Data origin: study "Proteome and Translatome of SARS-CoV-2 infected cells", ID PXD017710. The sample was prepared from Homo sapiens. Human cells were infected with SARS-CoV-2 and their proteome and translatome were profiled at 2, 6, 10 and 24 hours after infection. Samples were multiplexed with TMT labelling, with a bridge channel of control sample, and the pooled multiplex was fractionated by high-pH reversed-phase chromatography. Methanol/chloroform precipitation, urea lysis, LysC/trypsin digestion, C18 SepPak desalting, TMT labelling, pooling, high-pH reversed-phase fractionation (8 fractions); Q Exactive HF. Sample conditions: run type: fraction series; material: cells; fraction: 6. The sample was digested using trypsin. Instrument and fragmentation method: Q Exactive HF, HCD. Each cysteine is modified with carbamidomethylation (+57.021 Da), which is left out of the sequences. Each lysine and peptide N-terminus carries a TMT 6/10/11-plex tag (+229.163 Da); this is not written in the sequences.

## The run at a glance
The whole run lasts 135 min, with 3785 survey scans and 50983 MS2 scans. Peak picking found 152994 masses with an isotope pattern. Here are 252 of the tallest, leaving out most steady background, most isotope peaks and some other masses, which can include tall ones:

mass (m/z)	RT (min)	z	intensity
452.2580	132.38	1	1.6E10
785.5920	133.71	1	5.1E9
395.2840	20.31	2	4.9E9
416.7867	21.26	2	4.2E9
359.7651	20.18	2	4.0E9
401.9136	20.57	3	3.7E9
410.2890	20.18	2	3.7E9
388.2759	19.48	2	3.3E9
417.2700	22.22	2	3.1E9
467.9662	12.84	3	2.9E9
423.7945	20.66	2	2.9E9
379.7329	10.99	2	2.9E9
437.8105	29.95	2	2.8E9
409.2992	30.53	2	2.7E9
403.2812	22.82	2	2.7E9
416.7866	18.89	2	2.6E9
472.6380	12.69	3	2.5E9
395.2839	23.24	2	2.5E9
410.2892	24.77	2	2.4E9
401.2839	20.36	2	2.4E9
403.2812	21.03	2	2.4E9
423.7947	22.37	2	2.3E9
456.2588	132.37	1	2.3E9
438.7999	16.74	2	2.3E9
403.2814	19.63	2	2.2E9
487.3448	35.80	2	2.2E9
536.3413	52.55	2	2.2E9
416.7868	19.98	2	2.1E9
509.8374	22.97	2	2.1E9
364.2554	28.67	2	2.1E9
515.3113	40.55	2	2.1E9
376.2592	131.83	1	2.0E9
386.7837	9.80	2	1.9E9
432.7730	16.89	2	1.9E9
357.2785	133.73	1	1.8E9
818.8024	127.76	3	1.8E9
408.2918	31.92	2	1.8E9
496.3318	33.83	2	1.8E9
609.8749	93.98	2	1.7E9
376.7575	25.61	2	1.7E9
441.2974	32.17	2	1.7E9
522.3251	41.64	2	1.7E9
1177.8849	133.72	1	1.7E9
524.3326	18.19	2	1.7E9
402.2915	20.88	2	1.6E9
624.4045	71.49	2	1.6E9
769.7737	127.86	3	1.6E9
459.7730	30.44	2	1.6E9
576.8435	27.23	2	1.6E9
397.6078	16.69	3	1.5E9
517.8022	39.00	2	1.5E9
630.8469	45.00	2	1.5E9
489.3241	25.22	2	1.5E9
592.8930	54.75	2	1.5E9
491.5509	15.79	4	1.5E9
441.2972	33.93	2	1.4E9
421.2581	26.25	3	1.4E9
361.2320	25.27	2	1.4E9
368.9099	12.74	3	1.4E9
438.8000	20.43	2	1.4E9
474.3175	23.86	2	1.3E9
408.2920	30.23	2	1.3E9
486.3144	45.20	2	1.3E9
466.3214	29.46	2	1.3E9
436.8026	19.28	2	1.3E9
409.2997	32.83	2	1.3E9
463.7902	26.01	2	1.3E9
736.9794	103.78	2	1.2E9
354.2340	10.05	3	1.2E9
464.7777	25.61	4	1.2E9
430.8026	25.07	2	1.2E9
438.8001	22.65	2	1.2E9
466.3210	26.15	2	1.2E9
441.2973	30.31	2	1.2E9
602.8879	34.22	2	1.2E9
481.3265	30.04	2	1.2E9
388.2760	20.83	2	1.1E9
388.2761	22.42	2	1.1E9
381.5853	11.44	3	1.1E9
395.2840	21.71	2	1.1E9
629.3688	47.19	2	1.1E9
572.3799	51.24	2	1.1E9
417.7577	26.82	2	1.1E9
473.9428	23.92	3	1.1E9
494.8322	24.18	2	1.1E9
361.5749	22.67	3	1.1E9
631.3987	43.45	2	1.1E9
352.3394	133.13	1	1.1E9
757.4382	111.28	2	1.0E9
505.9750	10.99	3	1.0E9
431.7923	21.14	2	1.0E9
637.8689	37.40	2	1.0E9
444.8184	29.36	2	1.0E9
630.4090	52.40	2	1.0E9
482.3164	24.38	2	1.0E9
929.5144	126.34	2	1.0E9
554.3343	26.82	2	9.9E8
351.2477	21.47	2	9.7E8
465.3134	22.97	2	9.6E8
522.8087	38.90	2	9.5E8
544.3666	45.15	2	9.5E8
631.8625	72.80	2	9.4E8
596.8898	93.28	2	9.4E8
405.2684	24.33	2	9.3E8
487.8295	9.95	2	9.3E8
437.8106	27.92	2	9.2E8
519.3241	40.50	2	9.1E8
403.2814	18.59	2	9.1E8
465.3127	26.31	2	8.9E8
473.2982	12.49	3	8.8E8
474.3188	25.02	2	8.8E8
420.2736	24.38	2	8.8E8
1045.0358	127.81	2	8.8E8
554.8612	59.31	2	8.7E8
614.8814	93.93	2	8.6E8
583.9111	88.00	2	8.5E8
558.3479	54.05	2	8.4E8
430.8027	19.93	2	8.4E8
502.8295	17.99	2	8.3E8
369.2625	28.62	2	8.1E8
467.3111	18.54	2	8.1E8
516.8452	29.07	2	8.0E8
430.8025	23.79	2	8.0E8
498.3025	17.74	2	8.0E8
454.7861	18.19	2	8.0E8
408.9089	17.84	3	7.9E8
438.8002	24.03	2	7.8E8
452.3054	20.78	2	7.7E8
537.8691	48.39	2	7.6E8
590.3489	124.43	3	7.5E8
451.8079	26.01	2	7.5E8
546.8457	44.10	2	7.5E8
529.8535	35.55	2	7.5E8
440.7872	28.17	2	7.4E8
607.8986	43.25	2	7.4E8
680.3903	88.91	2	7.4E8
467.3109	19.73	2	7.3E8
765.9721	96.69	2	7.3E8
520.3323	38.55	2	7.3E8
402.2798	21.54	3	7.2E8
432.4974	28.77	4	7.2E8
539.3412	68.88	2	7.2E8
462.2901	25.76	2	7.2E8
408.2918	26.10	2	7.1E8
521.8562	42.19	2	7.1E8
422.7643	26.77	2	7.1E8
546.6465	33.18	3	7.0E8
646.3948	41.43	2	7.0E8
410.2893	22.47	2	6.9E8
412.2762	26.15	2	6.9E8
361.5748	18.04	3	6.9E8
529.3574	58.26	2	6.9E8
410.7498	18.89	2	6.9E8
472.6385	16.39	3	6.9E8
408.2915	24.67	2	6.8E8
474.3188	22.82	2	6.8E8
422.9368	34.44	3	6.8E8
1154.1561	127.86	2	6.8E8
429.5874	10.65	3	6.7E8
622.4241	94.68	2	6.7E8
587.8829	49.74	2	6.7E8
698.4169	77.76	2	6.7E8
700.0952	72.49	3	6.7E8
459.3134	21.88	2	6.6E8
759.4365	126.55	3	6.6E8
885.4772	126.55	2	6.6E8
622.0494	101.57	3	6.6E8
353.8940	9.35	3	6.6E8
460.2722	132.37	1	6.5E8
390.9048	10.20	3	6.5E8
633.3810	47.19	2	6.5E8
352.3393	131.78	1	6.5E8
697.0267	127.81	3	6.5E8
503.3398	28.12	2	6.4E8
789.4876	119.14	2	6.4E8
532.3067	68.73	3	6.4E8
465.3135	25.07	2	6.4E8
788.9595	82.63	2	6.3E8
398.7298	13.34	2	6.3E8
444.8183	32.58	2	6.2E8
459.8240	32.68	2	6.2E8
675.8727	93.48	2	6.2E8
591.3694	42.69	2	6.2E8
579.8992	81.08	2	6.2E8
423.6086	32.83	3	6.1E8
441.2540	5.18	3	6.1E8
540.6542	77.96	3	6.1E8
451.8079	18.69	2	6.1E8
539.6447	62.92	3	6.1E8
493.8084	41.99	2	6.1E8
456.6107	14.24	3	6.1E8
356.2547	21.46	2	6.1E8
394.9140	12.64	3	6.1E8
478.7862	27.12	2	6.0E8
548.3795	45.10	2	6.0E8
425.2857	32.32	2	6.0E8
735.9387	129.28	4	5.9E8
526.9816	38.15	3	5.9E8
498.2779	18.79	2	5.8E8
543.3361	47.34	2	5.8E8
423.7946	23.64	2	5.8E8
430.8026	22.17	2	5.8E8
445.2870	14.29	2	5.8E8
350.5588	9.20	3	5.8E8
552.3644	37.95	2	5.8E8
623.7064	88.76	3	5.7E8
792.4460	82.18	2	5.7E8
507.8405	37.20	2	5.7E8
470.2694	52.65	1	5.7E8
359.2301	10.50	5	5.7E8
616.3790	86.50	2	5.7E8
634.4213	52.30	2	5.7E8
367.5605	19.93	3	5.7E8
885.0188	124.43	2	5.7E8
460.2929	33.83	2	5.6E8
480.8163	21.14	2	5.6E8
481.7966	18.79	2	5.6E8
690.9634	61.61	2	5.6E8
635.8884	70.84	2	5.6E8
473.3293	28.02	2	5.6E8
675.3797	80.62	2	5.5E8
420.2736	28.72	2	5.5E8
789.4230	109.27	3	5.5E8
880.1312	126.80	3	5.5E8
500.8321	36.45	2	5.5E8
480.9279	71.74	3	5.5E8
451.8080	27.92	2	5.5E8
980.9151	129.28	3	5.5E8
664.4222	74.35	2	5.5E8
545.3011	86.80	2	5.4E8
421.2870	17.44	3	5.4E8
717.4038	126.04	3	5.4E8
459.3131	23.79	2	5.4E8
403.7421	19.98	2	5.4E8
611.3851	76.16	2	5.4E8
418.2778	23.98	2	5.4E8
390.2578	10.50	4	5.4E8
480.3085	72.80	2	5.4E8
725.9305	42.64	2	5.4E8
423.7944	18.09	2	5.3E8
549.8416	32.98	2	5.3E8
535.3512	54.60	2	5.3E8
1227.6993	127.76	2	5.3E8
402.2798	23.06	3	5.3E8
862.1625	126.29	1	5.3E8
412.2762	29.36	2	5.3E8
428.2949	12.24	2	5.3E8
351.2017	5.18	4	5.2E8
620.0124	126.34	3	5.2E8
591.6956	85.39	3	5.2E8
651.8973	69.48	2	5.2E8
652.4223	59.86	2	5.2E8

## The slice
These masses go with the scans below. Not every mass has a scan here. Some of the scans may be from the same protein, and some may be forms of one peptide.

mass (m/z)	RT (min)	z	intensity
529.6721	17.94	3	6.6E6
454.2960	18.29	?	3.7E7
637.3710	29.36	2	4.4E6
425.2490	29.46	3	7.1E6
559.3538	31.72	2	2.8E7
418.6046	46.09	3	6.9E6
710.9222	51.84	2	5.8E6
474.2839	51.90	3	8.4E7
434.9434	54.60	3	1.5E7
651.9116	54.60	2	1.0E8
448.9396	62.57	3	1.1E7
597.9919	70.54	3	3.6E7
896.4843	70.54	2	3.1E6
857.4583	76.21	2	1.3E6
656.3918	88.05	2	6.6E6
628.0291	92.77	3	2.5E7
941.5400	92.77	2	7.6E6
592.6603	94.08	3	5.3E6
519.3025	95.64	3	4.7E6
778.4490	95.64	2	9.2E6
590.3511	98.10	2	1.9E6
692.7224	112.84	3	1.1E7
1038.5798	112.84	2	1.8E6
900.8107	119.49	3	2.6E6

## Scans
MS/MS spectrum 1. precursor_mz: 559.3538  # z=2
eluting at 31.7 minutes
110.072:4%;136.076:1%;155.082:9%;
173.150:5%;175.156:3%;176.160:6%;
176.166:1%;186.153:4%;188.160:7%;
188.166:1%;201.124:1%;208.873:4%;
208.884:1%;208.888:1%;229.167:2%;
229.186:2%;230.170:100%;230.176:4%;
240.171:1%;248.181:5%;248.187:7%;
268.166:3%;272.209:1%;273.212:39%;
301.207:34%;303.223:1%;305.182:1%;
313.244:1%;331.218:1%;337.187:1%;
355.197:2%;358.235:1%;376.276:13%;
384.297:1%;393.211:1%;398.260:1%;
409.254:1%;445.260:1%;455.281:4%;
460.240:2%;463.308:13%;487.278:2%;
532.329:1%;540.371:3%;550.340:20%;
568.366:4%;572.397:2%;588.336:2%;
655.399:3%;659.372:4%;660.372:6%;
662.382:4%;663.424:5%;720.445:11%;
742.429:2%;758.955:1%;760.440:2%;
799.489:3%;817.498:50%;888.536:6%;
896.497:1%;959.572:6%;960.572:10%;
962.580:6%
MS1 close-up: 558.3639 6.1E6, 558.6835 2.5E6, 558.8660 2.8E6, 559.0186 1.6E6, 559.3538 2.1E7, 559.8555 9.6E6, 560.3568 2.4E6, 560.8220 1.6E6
Annotation: 376.276 [y1 +K], 463.308 [y2 +S], 550.340 [y3 +S], 663.424 [y4 +L], 720.445 [y5 +G], 817.498 [y6 +P], 409.254 [y6^2+], 301.207 [b1 +A], 398.260 [b2 +P], 455.281 [b3 +G], 568.366 [b4 +L], 655.399 [b5 +S], 742.429 [b6 +S], 532.329 [y3-H2O], 799.489 [y6-H2O], 273.212 [a1], 540.371 [a4], 155.082 [int. PG], 201.124 [int. LS], 268.166 [int. PGL], 355.197 [int. PGLS], 230.170 [cleaved tag]
Best candidate: APGLSSK
Confidence: firm, 99%

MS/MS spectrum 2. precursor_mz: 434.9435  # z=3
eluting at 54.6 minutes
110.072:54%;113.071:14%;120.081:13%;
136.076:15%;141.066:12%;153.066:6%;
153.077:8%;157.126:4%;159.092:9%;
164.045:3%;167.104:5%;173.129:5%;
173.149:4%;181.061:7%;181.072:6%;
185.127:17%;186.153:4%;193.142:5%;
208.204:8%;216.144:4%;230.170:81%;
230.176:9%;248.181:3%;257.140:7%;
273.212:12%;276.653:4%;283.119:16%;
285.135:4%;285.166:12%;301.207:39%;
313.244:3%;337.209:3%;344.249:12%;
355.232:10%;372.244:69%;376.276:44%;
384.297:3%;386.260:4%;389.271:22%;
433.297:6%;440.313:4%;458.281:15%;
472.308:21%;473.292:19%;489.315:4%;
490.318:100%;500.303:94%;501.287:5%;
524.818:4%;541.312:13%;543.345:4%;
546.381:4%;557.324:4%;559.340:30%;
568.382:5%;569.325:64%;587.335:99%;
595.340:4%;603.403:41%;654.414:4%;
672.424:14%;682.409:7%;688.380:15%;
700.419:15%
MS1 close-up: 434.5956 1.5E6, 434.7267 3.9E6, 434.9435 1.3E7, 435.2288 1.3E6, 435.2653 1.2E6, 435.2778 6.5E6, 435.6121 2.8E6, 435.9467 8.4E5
Annotation: 376.276 [y1 +K], 490.318 [y2 +N], 603.403 [y3 +L], 301.207 [b1 +A], 372.244 [b2 +A], 500.303 [b3 +Q], 587.335 [b4 +S], 700.419 [b5 +L], 473.292 [y2-NH3], 569.325 [b4-H2O], 682.409 [b5-H2O], 273.212 [a1], 344.249 [a2], 472.308 [a3], 559.340 [a4], 672.424 [a5], 230.170 [cleaved tag]
Best candidate: AAQSLLNK
Confidence: firm, 99%

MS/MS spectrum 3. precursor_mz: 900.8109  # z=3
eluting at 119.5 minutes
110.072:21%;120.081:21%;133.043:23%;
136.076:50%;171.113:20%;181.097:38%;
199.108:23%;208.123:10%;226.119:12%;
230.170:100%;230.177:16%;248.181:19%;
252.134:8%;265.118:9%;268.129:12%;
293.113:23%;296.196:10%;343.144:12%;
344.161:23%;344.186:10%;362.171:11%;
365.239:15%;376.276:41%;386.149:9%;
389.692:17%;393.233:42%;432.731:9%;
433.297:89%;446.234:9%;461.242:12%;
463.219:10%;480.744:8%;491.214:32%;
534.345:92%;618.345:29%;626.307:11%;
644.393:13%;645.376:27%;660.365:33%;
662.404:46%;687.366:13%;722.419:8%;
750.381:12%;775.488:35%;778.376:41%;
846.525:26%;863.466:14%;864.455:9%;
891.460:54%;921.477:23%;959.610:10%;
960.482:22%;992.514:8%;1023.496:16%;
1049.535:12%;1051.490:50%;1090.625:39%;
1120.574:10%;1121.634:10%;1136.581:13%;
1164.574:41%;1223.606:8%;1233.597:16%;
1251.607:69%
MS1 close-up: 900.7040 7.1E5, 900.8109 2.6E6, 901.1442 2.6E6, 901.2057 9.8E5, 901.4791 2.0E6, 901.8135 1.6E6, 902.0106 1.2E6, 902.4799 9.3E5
Annotation: 376.276 [y1 +K], 433.297 [y2 +G], 534.345 [y3 +T], 662.404 [y4 +Q], 775.488 [y5 +L], 846.525 [y6 +A], 959.610 [y7 +L], 393.233 [b1 +Y], 618.345 [b3 +PQ], 778.376 [b4 +C], 891.460 [b5 +L], 1051.490 [b6 +C], 1164.574 [b7 +L], 1251.607 [b8 +S], 644.393 [y4-H2O], 645.376 [y4-NH3], 1233.597 [b8-H2O], 365.239 [a1], 750.381 [a4], 863.466 [a5], 1023.496 [a6], 1136.581 [a7], 1223.606 [a8], 171.113 [int. PT-CO], 181.097 [int. PT-H2O], 199.108 [int. PT], 226.119 [int. PQ], 265.118 [int. TY], 293.113 [int. YE], 344.161 [int. PTY-H2O], 362.171 [int. PTY], 386.149 [int. PQC], 491.214 [int. PTYE], 133.043 [imm C(cam)], 136.076 [imm Y], 230.170 [cleaved tag]
Best candidate: YPQCLCLSPTYELALQTGK
Confidence: firm, 99%

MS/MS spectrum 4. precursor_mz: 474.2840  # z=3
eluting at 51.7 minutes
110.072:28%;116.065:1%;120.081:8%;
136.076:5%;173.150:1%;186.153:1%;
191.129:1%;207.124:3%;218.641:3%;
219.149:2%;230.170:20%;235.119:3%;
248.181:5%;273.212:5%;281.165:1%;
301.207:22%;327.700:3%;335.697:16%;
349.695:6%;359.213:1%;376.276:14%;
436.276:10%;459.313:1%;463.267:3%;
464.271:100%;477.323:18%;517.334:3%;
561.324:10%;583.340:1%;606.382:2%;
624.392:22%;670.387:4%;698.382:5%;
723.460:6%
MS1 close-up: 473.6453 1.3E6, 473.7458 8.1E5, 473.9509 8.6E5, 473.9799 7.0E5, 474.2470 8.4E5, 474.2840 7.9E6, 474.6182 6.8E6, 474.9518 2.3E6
Annotation: 376.276 [y1 +K], 477.323 [y2 +T], 624.392 [y3 +F], 723.460 [y4 +V], 301.207 [b1 +A], 464.271 [b2 +Y], 561.324 [b3 +P], 698.382 [b4 +H], 349.695 [b4^2+], 459.313 [y2-H2O], 606.382 [y3-H2O], 273.212 [a1], 436.276 [a2], 670.387 [a4], 207.124 [int. PH-CO], 235.119 [int. PH], 110.072 [imm H], 120.081 [imm F], 136.076 [imm Y], 230.170 [cleaved tag]
Best candidate: AYPHVFTK
Confidence: firm, 99%

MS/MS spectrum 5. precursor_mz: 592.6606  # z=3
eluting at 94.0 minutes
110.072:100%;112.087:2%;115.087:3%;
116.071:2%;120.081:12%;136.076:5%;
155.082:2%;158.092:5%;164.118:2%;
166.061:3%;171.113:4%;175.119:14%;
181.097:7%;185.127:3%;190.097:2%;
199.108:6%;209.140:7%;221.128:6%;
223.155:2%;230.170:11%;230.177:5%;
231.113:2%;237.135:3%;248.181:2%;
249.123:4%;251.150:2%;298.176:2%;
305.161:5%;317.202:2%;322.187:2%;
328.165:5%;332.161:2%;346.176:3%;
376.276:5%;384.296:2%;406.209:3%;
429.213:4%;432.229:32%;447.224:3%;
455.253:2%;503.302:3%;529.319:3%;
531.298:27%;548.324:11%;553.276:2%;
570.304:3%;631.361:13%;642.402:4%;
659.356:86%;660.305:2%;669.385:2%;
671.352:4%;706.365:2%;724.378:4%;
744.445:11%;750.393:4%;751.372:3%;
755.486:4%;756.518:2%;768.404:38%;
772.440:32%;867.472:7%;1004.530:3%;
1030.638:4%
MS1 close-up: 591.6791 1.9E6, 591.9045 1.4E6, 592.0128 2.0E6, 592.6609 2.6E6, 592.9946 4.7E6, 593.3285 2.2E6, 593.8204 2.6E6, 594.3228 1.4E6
Annotation: 175.119 [y1 +R], 322.187 [y2 +F], 570.304 [y4 +FT], 671.352 [y5 +T], 768.404 [y6 +P], 867.472 [y7 +V], 1004.530 [y8 +H], 317.202 [b1 +S], 432.229 [b2 +D], 531.298 [b3 +V], 659.356 [b4 +Q], 772.440 [b5 +I], 455.253 [b6^2+ +H], 158.092 [y1-NH3], 305.161 [y2-NH3], 406.209 [y3-NH3], 553.276 [y4-NH3], 750.393 [y6-H2O], 751.372 [y6-NH3], 503.302 [a3], 631.361 [a4], 744.445 [a5], 171.113 [int. PT-CO], 181.097 [int. PT-H2O], 199.108 [int. PT], 209.140 [int. HV-CO], 221.128 [int. TF-CO], 223.155 [int. IH-CO], 231.113 [int. TF-H2O], 237.135 [int. HV], 249.123 [int. TF], 251.150 [int. IH], 298.176 [int. VPT], 328.165 [int. PTF-H2O], 346.176 [int. PTF], 447.224 [int. PTFT], 110.072 [imm H], 112.087 [imm R-NH3], 120.081 [imm F], 230.170 [cleaved tag]
Best candidate: SDVQIHVPTFTFR
Confidence: firm, 99%

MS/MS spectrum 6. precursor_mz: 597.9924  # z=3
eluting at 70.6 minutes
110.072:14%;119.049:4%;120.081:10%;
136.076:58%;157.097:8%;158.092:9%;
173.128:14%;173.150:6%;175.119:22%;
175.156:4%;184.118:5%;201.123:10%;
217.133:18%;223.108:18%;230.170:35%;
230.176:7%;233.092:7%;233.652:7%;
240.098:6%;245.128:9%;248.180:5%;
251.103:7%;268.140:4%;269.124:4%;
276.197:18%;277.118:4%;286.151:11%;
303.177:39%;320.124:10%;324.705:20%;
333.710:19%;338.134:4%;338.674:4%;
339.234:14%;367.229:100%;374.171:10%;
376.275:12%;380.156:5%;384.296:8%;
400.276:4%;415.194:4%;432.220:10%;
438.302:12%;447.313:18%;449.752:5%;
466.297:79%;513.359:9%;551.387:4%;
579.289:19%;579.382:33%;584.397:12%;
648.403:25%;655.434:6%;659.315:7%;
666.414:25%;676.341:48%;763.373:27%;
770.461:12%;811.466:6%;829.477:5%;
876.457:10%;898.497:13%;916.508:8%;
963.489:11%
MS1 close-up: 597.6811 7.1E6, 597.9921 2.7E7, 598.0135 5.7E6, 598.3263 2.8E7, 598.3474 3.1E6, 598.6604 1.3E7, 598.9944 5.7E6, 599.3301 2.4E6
Annotation: 175.119 [y1 +R], 303.177 [y2 +Q], 432.220 [y3 +E], 579.289 [y4 +F], 676.341 [y5 +P], 338.674 [y5^2+], 763.373 [y6 +S], 876.457 [y7 +L], 963.489 [y8 +S], 367.229 [b1 +H], 184.118 [b1^2+], 466.297 [b2 +V], 233.652 [b2^2+], 579.382 [b3 +I], 666.414 [b4 +S], 333.710 [b4^2+], 829.477 [b5 +Y], 916.508 [b6 +S], 158.092 [y1-NH3], 286.151 [y2-NH3], 415.194 [y3-NH3], 659.315 [y5-NH3], 648.403 [b4-H2O], 324.705 [b4-H2O^2+], 811.466 [b5-H2O], 898.497 [b6-H2O], 449.752 [b6-H2O^2+], 339.234 [a1], 438.302 [a2], 551.387 [a3], 173.128 [int. IS-CO], 201.123 [int. IS], 217.133 [int. PF-CO], 223.108 [int. SY-CO], 233.092 [int. SY-H2O], 245.128 [int. PF], 251.103 [int. SY], 277.118 [int. FE], 320.124 [int. SYS-H2O], 338.134 [int. SYS], 374.171 [int. PFE], 110.072 [imm H], 120.081 [imm F], 136.076 [imm Y], 230.170 [cleaved tag]
Best candidate: HVISYSLSPFEQR
Confidence: firm, 99%

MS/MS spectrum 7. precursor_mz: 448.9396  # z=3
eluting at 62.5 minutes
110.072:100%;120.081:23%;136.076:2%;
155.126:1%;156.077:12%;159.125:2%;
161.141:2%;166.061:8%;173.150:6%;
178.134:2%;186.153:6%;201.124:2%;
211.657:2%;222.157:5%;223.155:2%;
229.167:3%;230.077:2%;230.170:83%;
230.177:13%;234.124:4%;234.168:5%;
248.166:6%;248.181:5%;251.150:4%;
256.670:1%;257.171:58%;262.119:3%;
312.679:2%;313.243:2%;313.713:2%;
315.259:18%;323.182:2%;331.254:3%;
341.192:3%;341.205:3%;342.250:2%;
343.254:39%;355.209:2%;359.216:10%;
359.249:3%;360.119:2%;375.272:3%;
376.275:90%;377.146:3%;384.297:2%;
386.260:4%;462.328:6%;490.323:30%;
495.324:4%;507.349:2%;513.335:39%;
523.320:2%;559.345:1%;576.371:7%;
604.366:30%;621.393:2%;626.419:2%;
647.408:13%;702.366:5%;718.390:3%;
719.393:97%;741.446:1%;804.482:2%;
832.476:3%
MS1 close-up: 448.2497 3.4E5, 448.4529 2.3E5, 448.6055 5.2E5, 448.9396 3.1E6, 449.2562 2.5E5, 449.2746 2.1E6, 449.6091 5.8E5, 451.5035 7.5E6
Annotation: 376.275 [y1 +K], 513.335 [y2 +H], 257.171 [y2^2+], 626.419 [y3 +I], 313.713 [y3^2+], 741.446 [y4 +D], 343.254 [b1 +L], 490.323 [b2 +F], 604.366 [b3 +N], 719.393 [b4 +D], 832.476 [b5 +I], 359.249 [y1-NH3], 495.324 [y2-H2O], 702.366 [b4-NH3], 315.259 [a1], 462.328 [a2], 576.371 [a3], 804.482 [a5], 223.155 [int. IH-CO], 230.077 [int. ND], 234.124 [int. FN-CO], 251.150 [int. IH], 262.119 [int. FN], 377.146 [int. FND], 110.072 [imm H], 120.081 [imm F], 230.170 [cleaved tag]
Best candidate: LFNDIHK
Confidence: firm, 99%

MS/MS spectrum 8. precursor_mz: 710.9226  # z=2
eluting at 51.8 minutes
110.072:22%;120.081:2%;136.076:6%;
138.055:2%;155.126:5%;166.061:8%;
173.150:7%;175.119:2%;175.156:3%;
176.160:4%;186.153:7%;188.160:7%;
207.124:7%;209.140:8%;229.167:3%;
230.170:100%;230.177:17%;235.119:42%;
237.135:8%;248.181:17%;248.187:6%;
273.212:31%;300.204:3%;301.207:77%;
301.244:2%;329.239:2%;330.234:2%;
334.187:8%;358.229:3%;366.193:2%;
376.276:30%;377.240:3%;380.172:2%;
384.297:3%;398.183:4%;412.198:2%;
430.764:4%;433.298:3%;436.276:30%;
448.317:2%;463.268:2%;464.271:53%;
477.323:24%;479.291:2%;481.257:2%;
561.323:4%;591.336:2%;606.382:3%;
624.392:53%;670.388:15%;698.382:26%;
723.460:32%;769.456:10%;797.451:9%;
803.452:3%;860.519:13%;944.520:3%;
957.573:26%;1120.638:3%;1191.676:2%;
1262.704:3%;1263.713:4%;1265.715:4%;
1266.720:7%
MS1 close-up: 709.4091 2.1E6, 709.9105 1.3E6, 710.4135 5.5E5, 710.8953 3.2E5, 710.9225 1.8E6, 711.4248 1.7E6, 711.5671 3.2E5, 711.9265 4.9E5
Same neutral mass as scan 4, at another charge and at about the same time. The peaks in common include scan 4's b1, b2, b3, b4, y1, y2, y3 and y4.
Annotation: 376.276 [y1 +K], 477.323 [y2 +T], 624.392 [y3 +F], 723.460 [y4 +V], 860.519 [y5 +H], 430.764 [y5^2+], 957.573 [y6 +P], 479.291 [y6^2+], 1120.638 [y7 +Y], 301.207 [b1 +A], 464.271 [b2 +Y], 561.323 [b3 +P], 698.382 [b4 +H], 797.451 [b5 +V], 944.520 [b6 +F], 606.382 [y3-H2O], 273.212 [a1], 436.276 [a2], 670.388 [a4], 769.456 [a5], 207.124 [int. PH-CO], 209.140 [int. HV-CO], 235.119 [int. PH], 237.135 [int. HV], 334.187 [int. PHV], 398.183 [int. YPH], 481.257 [int. PHVF], 110.072 [imm H], 120.081 [imm F], 136.076 [imm Y], 230.170 [cleaved tag]
Best candidate: AYPHVFTK
Confidence: firm, 99%

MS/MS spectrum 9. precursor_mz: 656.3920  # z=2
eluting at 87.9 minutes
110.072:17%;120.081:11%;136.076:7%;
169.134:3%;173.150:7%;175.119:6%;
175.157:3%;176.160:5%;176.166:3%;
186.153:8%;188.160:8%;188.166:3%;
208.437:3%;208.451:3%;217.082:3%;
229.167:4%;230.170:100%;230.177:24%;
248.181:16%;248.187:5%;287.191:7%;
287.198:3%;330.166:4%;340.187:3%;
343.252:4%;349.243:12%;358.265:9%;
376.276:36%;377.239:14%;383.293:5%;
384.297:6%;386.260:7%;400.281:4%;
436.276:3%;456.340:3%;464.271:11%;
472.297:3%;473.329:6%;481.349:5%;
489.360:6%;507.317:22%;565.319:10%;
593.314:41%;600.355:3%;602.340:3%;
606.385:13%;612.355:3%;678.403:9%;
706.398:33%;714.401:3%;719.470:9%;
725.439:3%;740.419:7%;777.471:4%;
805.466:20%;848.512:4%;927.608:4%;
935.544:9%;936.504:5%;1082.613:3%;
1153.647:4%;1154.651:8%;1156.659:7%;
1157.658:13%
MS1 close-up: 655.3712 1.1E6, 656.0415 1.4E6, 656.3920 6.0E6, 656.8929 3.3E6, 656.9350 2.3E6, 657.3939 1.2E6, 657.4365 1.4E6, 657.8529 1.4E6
Annotation: 376.276 [y1 +K], 507.317 [y2 +M], 606.385 [y3 +V], 719.470 [y4 +L], 848.512 [y5 +E], 935.544 [y6 +S], 377.239 [b1 +F], 464.271 [b2 +S], 593.314 [b3 +E], 706.398 [b4 +L], 805.466 [b5 +V], 936.504 [b6 +M], 358.265 [y1-H2O], 349.243 [a1], 436.276 [a2], 565.319 [a3], 678.403 [a4], 777.471 [a5], 330.166 [int. SEL], 120.081 [imm F], 230.170 [cleaved tag]
Best candidate: FSELVMK
Confidence: firm, 99%

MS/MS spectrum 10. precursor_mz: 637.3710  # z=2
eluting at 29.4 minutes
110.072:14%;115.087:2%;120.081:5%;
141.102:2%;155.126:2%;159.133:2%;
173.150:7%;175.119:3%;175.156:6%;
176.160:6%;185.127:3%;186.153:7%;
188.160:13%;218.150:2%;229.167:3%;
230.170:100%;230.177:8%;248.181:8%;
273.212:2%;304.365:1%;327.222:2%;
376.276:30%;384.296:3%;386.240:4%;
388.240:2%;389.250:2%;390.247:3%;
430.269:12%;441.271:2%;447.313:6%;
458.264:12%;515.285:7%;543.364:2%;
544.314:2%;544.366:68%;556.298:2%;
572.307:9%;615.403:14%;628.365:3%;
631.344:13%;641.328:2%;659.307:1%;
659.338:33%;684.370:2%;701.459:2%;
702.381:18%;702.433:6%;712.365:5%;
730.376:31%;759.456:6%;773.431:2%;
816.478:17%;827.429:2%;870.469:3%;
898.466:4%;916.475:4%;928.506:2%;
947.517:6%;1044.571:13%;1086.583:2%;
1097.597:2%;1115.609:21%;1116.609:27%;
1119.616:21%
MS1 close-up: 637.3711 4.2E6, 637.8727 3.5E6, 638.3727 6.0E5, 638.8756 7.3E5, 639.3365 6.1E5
Annotation: 376.276 [y1 +K], 447.313 [y2 +A], 544.366 [y3 +P], 615.403 [y4 +A], 702.433 [y5 +S], 759.456 [y6 +G], 816.478 [y7 +G], 947.517 [y8 +M], 327.222 [b1 +P], 458.264 [b2 +M], 515.285 [b3 +G], 572.307 [b4 +G], 659.338 [b5 +S], 730.376 [b6 +A], 827.429 [b7 +P], 898.466 [b8 +A], 641.328 [b5-H2O], 712.365 [b6-H2O], 430.269 [a2], 544.314 [a4], 631.344 [a5], 702.381 [a6], 870.469 [a8], 628.365 [parent-H2O^2+], 230.170 [cleaved tag]
Best candidate: PMGGSAPAK
Confidence: firm, 99%

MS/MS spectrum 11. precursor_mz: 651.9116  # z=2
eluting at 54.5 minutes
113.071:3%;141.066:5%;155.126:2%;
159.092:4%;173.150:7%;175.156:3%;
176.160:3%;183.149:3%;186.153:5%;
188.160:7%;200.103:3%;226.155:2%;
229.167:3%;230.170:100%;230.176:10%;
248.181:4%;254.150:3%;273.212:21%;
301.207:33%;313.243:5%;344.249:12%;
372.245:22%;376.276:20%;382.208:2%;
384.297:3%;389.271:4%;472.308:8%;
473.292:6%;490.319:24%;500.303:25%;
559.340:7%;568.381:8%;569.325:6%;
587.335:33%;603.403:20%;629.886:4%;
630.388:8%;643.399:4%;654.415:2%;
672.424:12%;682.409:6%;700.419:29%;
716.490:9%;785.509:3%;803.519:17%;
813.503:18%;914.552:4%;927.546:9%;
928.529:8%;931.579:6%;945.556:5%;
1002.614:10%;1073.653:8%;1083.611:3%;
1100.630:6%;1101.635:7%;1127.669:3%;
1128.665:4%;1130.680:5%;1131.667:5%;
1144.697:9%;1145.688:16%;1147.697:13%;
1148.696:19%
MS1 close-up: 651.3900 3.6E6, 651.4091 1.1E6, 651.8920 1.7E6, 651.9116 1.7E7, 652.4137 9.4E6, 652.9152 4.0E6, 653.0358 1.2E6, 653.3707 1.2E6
Same neutral mass as scan 2, at another charge and at about the same time. Recurring here: that scan's b1, b2, b3, b4, b5, y1, y2 and y3.
Annotation: 376.276 [y1 +K], 490.319 [y2 +N], 603.403 [y3 +L], 716.490 [y4 +L], 803.519 [y5 +S], 931.579 [y6 +Q], 1002.614 [y7 +A], 301.207 [b1 +A], 372.245 [b2 +A], 500.303 [b3 +Q], 587.335 [b4 +S], 700.419 [b5 +L], 813.503 [b6 +L], 927.546 [b7 +N], 473.292 [y2-NH3], 785.509 [y5-H2O], 914.552 [y6-NH3], 569.325 [b4-H2O], 682.409 [b5-H2O], 273.212 [a1], 344.249 [a2], 472.308 [a3], 559.340 [a4], 672.424 [a5], 643.399 [parent-NH3^2+], 200.103 [int. AQ], 230.170 [cleaved tag]
Best candidate: AAQSLLNK
Confidence: firm, 99%

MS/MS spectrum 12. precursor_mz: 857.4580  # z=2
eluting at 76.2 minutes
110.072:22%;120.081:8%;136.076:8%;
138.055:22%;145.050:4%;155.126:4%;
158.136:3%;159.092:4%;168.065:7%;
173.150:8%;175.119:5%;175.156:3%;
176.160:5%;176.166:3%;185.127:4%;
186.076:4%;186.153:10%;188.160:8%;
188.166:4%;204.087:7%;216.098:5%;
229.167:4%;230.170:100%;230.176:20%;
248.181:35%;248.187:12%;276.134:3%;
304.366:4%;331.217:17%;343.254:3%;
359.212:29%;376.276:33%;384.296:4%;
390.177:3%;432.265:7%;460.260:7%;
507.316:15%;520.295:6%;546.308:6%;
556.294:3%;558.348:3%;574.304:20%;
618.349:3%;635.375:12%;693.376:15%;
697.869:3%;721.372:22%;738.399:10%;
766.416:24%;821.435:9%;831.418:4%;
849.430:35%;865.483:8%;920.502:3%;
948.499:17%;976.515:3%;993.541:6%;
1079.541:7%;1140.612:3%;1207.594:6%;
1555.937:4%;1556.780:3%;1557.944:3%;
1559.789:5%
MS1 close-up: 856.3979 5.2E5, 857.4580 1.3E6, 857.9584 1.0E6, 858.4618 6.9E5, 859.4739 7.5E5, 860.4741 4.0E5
Annotation: 376.276 [y1 +K], 507.316 [y2 +M], 635.375 [y3 +Q], 766.416 [y4 +M], 865.483 [y5 +V], 993.541 [y6 +Q], 1140.612 [y7 +F], 359.212 [b1 +E], 460.260 [b2 +T], 574.304 [b3 +N], 721.372 [b4 +F], 849.430 [b5 +Q], 948.499 [b6 +V], 1079.541 [b7 +M], 1207.594 [b8 +Q], 618.349 [y3-NH3], 976.515 [y6-NH3], 556.294 [b3-H2O], 831.418 [b5-H2O], 331.217 [a1], 432.265 [a2], 546.308 [a3], 693.376 [a4], 821.435 [a5], 920.502 [a6], 216.098 [int. TN], 276.134 [int. FQ], 390.177 [int. NFQ], 120.081 [imm F], 230.170 [cleaved tag]
Best candidate: ETNFQVMQMK
Confidence: firm, 99%

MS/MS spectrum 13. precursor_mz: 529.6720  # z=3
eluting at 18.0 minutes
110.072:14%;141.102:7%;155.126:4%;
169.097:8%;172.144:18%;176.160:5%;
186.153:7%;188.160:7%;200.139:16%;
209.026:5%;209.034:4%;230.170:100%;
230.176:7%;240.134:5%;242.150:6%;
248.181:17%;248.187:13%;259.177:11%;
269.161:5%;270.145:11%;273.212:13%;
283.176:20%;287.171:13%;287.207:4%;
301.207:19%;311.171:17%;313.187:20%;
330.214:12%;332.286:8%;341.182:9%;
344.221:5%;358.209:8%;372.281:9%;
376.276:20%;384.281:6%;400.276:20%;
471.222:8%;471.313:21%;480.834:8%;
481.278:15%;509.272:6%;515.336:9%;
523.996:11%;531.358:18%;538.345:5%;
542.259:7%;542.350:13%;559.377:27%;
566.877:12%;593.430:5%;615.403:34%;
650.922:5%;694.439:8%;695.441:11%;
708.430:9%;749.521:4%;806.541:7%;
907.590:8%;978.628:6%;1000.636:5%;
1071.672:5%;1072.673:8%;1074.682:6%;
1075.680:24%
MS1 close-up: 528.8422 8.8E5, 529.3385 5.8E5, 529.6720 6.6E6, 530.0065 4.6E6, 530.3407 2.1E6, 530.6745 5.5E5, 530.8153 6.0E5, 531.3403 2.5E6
Annotation: none made
Best candidate: unidentified

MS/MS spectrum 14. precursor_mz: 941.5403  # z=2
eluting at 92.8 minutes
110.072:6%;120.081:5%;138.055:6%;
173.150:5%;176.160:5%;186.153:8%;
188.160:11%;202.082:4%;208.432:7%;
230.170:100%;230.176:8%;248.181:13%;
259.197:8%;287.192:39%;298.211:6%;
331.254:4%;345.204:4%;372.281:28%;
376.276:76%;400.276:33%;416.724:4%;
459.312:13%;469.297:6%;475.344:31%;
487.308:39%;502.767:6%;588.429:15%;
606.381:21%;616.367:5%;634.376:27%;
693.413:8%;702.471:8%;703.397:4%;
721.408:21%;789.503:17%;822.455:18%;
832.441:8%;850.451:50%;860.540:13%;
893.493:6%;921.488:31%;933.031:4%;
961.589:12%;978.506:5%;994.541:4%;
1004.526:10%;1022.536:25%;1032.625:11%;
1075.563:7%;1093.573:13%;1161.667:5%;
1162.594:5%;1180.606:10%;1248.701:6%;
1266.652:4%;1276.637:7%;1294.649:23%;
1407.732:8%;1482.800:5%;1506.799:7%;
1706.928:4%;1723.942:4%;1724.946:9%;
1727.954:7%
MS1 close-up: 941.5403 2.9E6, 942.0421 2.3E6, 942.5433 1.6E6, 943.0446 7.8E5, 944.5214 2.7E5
Annotation: 376.276 [y1 +K], 475.344 [y2 +V], 588.429 [y3 +L], 702.471 [y4 +N], 789.503 [y5 +S], 860.540 [y6 +A], 961.589 [y7 +T], 1032.625 [y8 +A], 1161.667 [y9 +E], 1248.701 [y10 +S], 1482.800 [y12 +SF], 287.192 [b1 +G], 400.276 [b2 +L], 487.308 [b3 +S], 634.376 [b4 +F], 721.408 [b5 +S], 850.451 [b6 +E], 921.488 [b7 +A], 1022.536 [b8 +T], 1093.573 [b9 +A], 1180.606 [b10 +S], 1294.649 [b11 +N], 1407.732 [b12 +L], 1506.799 [b13 +V], 469.297 [b3-H2O], 616.367 [b4-H2O], 703.397 [b5-H2O], 832.441 [b6-H2O], 1004.526 [b8-H2O], 1075.563 [b9-H2O], 1162.594 [b10-H2O], 1276.637 [b11-H2O], 259.197 [a1], 372.281 [a2], 459.312 [a3], 606.381 [a4], 693.413 [a5], 822.455 [a6], 893.493 [a7], 994.541 [a8], 1266.652 [a11], 933.031 [parent-NH3^2+], 202.082 [int. SN], 120.081 [imm F], 230.170 [cleaved tag]
Best candidate: GLSFSEATASNLVK
Confidence: firm, 99%

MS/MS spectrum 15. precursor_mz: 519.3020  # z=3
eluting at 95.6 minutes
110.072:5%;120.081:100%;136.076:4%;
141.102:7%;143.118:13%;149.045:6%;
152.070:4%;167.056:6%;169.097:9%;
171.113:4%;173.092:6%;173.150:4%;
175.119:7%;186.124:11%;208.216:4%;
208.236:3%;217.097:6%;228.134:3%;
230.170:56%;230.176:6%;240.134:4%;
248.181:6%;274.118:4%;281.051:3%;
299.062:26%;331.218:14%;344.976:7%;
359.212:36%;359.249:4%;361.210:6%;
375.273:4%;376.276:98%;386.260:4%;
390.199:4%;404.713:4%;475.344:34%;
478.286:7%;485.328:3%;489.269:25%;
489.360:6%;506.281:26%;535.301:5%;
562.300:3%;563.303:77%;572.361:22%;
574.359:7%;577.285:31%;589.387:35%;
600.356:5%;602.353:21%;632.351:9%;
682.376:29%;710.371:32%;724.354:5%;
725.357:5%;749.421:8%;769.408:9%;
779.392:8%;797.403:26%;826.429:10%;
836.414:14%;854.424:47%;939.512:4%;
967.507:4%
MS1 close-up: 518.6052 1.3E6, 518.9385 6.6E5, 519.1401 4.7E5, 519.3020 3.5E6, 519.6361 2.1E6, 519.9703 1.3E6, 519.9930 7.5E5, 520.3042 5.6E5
Annotation: 376.276 [y1 +K], 475.344 [y2 +V], 589.387 [y3 +N], 359.212 [b1 +E], 506.281 [b2 +F], 563.303 [b3 +G], 710.371 [b4 +F], 797.403 [b5 +S], 854.424 [b6 +G], 967.507 [b7 +L], 359.249 [y1-NH3], 572.361 [y3-NH3], 779.392 [b5-H2O], 836.414 [b6-H2O], 331.218 [a1], 478.286 [a2], 682.376 [a4], 769.408 [a5], 826.429 [a6], 939.512 [a7], 143.118 [int. GL-CO], 171.113 [int. GL], 228.134 [int. LN], 120.081 [imm F], 230.170 [cleaved tag]
Best candidate: EFGFSGLNVK
Confidence: firm, 99%

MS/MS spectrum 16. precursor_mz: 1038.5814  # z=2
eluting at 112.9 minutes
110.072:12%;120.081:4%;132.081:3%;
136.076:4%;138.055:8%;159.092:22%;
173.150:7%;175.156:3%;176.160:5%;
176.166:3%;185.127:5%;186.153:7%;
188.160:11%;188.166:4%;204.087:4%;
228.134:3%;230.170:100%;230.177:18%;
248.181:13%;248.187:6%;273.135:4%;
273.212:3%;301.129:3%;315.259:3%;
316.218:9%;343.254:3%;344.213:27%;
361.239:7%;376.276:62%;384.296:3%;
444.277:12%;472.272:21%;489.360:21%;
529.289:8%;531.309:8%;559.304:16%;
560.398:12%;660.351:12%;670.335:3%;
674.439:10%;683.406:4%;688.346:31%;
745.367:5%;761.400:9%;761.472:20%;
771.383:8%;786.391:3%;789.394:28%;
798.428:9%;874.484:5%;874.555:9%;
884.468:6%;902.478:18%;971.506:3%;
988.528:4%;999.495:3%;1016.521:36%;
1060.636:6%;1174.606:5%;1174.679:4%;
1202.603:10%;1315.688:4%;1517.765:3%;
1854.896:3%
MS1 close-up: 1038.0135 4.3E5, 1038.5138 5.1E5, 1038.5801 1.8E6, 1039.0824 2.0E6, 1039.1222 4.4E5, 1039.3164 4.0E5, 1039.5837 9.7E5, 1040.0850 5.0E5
Annotation: 376.276 [y1 +K], 489.360 [y2 +I], 560.398 [y3 +A], 674.439 [y4 +N], 761.472 [y5 +S], 874.555 [y6 +L], 1060.636 [y7 +W], 1174.679 [y8 +N], 344.213 [b1 +N], 472.272 [b2 +Q], 559.304 [b3 +S], 688.346 [b4 +E], 789.394 [b5 +T], 902.478 [b6 +L], 1016.521 [b7 +N], 1202.603 [b8 +W], 1315.688 [b9 +L], 670.335 [b4-H2O], 771.383 [b5-H2O], 884.468 [b6-H2O], 999.495 [b7-NH3], 316.218 [a1], 444.277 [a2], 531.309 [a3], 660.351 [a4], 761.400 [a5], 874.484 [a6], 988.528 [a7], 1174.606 [a8], 185.127 [int. AI], 228.134 [int. LN], 273.135 [int. NW-CO], 301.129 [int. NW], 159.092 [imm W], 230.170 [cleaved tag]
Best candidate: NQSETLNWLSNAIK
Confidence: firm, 99%

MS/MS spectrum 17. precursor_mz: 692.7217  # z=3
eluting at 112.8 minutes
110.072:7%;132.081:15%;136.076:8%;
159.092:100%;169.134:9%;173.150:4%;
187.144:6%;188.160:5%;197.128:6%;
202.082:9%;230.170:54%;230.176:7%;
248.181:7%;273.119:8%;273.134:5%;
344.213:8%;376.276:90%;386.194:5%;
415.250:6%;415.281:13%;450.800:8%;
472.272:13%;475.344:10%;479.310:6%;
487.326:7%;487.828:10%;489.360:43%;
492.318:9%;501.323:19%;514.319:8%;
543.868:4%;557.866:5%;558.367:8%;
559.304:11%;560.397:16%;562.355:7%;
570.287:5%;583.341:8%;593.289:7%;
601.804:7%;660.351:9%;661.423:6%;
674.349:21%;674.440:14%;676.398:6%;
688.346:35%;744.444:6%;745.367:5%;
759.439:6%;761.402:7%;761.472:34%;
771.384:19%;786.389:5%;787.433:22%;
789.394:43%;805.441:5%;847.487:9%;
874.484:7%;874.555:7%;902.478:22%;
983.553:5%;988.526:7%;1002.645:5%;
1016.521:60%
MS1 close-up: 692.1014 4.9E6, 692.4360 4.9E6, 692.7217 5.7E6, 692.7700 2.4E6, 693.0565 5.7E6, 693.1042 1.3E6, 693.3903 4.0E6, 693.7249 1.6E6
Same neutral mass as scan 16, at another charge and at about the same time. The peaks in common include scan 16's b6, b7, y1, y2, y3, y4, y5 and y6.
Annotation: 376.276 [y1 +K], 489.360 [y2 +I], 560.397 [y3 +A], 674.440 [y4 +N], 761.472 [y5 +S], 874.555 [y6 +L], 344.213 [b1 +N], 472.272 [b2 +Q], 559.304 [b3 +S], 688.346 [b4 +E], 789.394 [b5 +T], 902.478 [b6 +L], 1016.521 [b7 +N], 744.444 [y5-NH3], 771.384 [b5-H2O], 660.351 [a4], 761.402 [a5], 874.484 [a6], 988.526 [a7], 202.082 [int. SN], 273.119 [int. SNA], 159.092 [imm W], 230.170 [cleaved tag]
Best candidate: NQSETLNWLSNAIK
Confidence: firm, 99%

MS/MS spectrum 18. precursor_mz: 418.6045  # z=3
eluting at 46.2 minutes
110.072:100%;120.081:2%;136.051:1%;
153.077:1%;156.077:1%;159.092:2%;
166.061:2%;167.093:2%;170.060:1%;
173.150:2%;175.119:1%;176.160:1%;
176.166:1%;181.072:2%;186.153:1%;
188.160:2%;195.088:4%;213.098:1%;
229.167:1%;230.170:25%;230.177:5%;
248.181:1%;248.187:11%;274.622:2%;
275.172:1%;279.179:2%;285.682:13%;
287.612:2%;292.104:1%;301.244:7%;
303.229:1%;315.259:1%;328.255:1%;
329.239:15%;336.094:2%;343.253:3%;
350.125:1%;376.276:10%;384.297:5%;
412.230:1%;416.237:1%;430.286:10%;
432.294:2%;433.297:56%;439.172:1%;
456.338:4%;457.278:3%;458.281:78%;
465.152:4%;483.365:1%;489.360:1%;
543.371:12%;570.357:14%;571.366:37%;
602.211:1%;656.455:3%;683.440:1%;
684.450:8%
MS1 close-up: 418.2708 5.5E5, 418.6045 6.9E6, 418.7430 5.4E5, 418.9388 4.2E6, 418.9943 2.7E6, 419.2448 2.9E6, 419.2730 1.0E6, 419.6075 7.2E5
Annotation: 376.276 [y1 +K], 433.297 [y2 +G], 570.357 [y3 +H], 285.682 [y3^2+], 683.440 [y4 +I], 329.239 [b1 +V], 458.281 [b2 +E], 571.366 [b3 +L], 684.450 [b4 +I], 301.244 [a1], 430.286 [a2], 543.371 [a3], 656.455 [a4], 167.093 [int. HG-CO], 195.088 [int. HG], 110.072 [imm H], 230.170 [cleaved tag]
Best candidate: VELIHGK
Confidence: firm, 99%

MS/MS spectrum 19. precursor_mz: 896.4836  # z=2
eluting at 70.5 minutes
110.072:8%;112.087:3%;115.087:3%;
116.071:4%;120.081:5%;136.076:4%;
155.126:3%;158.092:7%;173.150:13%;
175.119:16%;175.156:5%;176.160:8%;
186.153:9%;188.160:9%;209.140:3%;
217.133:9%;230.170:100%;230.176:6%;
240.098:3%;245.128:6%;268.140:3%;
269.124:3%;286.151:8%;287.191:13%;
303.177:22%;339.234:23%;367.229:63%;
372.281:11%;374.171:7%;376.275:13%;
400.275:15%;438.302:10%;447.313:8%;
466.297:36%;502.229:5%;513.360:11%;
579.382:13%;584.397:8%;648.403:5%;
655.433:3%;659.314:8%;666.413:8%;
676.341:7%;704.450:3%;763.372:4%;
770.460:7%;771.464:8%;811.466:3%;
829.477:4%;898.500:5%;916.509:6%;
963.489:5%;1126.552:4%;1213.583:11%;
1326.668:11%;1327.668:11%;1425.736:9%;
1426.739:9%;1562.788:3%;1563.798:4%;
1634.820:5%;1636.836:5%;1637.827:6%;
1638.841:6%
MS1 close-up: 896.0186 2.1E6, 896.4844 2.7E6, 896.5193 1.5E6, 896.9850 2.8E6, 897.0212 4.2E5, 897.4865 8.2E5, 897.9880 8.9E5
Same neutral mass as scan 6, at another charge and at about the same time. The peaks in common include scan 6's b4, b5, b6, y1, y2, y5, y6 and y8.
Annotation: 175.119 [y1 +R], 303.177 [y2 +Q], 676.341 [y5 +PFE], 763.372 [y6 +S], 963.489 [y8 +SL], 1126.552 [y9 +Y], 1213.583 [y10 +S], 1326.668 [y11 +I], 1425.736 [y12 +V], 367.229 [b1 +H], 466.297 [b2 +V], 579.382 [b3 +I], 666.413 [b4 +S], 829.477 [b5 +Y], 916.509 [b6 +S], 158.092 [y1-NH3], 286.151 [y2-NH3], 659.314 [y5-NH3], 648.403 [b4-H2O], 811.466 [b5-H2O], 898.500 [b6-H2O], 339.234 [a1], 438.302 [a2], 217.133 [int. PF-CO], 245.128 [int. PF], 374.171 [int. PFE], 502.229 [int. PFEQ], 110.072 [imm H], 112.087 [imm R-NH3], 120.081 [imm F], 136.076 [imm Y], 230.170 [cleaved tag], 1327.668 [y11 M+1], 1426.739 [y12 M+1]
Best candidate: HVISYSLSPFEQR
Confidence: firm, 99%
Probably co-isolated: GILAADESTGSIAK, 2+, precursor 896.02. Ions: 376.275 [y1], 400.275 [b2], 447.313 [y2], 513.360 [b3], 584.397 [b4], 655.433 [b5], 704.450 [y5], 770.460 [b6]

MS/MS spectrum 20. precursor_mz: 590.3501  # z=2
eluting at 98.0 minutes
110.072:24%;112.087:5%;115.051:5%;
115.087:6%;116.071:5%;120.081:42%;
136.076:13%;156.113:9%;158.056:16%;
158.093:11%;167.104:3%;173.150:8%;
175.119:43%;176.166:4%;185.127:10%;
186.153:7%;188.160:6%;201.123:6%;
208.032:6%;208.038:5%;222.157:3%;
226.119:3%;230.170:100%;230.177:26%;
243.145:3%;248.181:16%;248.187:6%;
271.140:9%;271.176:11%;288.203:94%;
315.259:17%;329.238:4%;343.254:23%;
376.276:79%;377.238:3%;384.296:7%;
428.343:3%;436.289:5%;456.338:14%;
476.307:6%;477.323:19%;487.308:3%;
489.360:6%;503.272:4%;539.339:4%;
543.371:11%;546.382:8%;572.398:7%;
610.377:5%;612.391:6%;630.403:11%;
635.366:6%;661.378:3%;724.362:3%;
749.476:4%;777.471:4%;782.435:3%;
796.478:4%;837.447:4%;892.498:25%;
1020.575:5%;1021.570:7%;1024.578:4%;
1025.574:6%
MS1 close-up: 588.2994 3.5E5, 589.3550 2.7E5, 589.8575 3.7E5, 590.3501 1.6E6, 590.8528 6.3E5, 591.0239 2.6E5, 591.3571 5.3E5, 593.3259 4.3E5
Annotation: 175.119 [y1 +R], 288.203 [y2 +L], 724.362 [y6], 837.447 [y7 +L], 343.254 [b1 +L], 456.338 [b2 +L], 543.371 [b3 +S], 630.403 [b4 +S], 777.471 [b5 +F], 892.498 [b6 +D], 158.093 [y1-NH3], 271.176 [y2-NH3], 612.391 [b4-H2O], 315.259 [a1], 428.343 [a2], 749.476 [a5], 112.087 [imm R-NH3], 120.081 [imm F], 230.170 [cleaved tag]
Best candidate: LLSSFDLR
Confidence: firm, 99%

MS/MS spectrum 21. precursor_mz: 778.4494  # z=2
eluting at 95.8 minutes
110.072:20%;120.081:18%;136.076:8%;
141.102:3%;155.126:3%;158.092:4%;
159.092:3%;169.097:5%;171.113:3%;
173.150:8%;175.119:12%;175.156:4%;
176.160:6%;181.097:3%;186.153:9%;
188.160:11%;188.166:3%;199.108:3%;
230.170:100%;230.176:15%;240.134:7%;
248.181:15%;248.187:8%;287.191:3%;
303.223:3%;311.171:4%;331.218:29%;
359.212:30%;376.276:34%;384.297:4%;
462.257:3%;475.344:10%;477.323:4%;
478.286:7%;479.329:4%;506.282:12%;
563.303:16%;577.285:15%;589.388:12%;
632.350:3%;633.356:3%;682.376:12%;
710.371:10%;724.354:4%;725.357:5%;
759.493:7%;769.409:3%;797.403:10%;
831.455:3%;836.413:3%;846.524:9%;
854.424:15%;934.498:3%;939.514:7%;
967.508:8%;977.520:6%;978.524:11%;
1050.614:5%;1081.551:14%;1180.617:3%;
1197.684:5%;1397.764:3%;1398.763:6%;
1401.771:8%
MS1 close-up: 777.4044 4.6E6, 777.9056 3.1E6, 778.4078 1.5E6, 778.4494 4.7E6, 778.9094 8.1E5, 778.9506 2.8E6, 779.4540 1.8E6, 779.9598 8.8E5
The same neutral mass as scan 15, at another charge and at about the same time. The peaks in common include that scan's b3, b4, b5, b6, b7, y1, y2 and y3.
Annotation: 376.276 [y1 +K], 475.344 [y2 +V], 589.388 [y3 +N], 759.493 [y5 +GL], 846.524 [y6 +S], 1050.614 [y8 +GF], 1197.684 [y9 +F], 359.212 [b1 +E], 506.282 [b2 +F], 563.303 [b3 +G], 710.371 [b4 +F], 797.403 [b5 +S], 854.424 [b6 +G], 967.508 [b7 +L], 1081.551 [b8 +N], 1180.617 [b9 +V], 836.413 [b6-H2O], 331.218 [a1], 478.286 [a2], 682.376 [a4], 769.409 [a5], 939.514 [a7], 171.113 [int. GL], 120.081 [imm F], 230.170 [cleaved tag]
Best candidate: EFGFSGLNVK
Confidence: firm, 99%
Probably co-isolated: TMDFPTPAAAFR, 2+, precursor 777.40. Ions: 175.119 [y1], 462.257 [b2], 577.285 [b3], 632.350 [y6], 724.354 [b4], 977.520 [y9]

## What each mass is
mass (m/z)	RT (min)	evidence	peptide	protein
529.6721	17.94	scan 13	unknown	-
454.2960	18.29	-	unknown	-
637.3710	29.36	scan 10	PMGGSAPAK	CKAP5
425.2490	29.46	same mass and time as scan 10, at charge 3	PMGGSAPAK	CKAP5
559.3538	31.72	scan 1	APGLSSK	CKAP5
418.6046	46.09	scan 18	VELIHGK	CKAP5
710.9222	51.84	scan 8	AYPHVFTK	UQCRQ
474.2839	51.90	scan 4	AYPHVFTK	UQCRQ
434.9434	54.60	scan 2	AAQSLLNK	DDX19A (or a close relative)
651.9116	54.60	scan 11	AAQSLLNK	DDX19A (or a close relative)
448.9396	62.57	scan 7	LFNDIHK	CCN1
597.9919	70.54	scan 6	HVISYSLSPFEQR	UQCRQ
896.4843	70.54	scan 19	HVISYSLSPFEQR	UQCRQ
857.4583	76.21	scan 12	ETNFQVMQMK	CKAP5
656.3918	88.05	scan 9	FSELVMK	CKAP5
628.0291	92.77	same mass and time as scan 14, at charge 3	GLSFSEATASNLVK	ADD3
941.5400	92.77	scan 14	GLSFSEATASNLVK	ADD3
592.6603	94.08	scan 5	SDVQIHVPTFTFR	PRKRA
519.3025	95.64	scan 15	EFGFSGLNVK	CKAP5
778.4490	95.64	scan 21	EFGFSGLNVK	CKAP5
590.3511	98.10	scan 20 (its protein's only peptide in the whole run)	LLSSFDLR	RPAP1 (rests on one peptide)
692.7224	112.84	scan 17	NQSETLNWLSNAIK	CKAP5
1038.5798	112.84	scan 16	NQSETLNWLSNAIK	CKAP5
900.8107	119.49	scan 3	YPQCLCLSPTYELALQTGK	DDX19A (or a close relative)

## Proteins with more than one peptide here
- Scans 1, 9, 10, 12, 15, 16, 17, 18 and 21: 7 peptides of Cytoskeleton-associated protein 5 (CKAP5, Q14008). These scans cover residues 497-503, 652-661, 731-754, 1094-1102, 1129-1135 and 1705-1711 of its 2032 residues.
- Scans 2, 3 and 11: 2 peptides of ATP-dependent RNA helicase DDX19A (DDX19A, Q9NUU7). These scans cover residues 56-63 and 161-179 of its 478 residues. Each could also come from a close relative.
- Scans 4, 6, 8 and 19: 2 peptides of Cytochrome b-c1 complex subunit 8 (UQCRQ, O14949). These scans cover residues 13-33 of its 82 residues.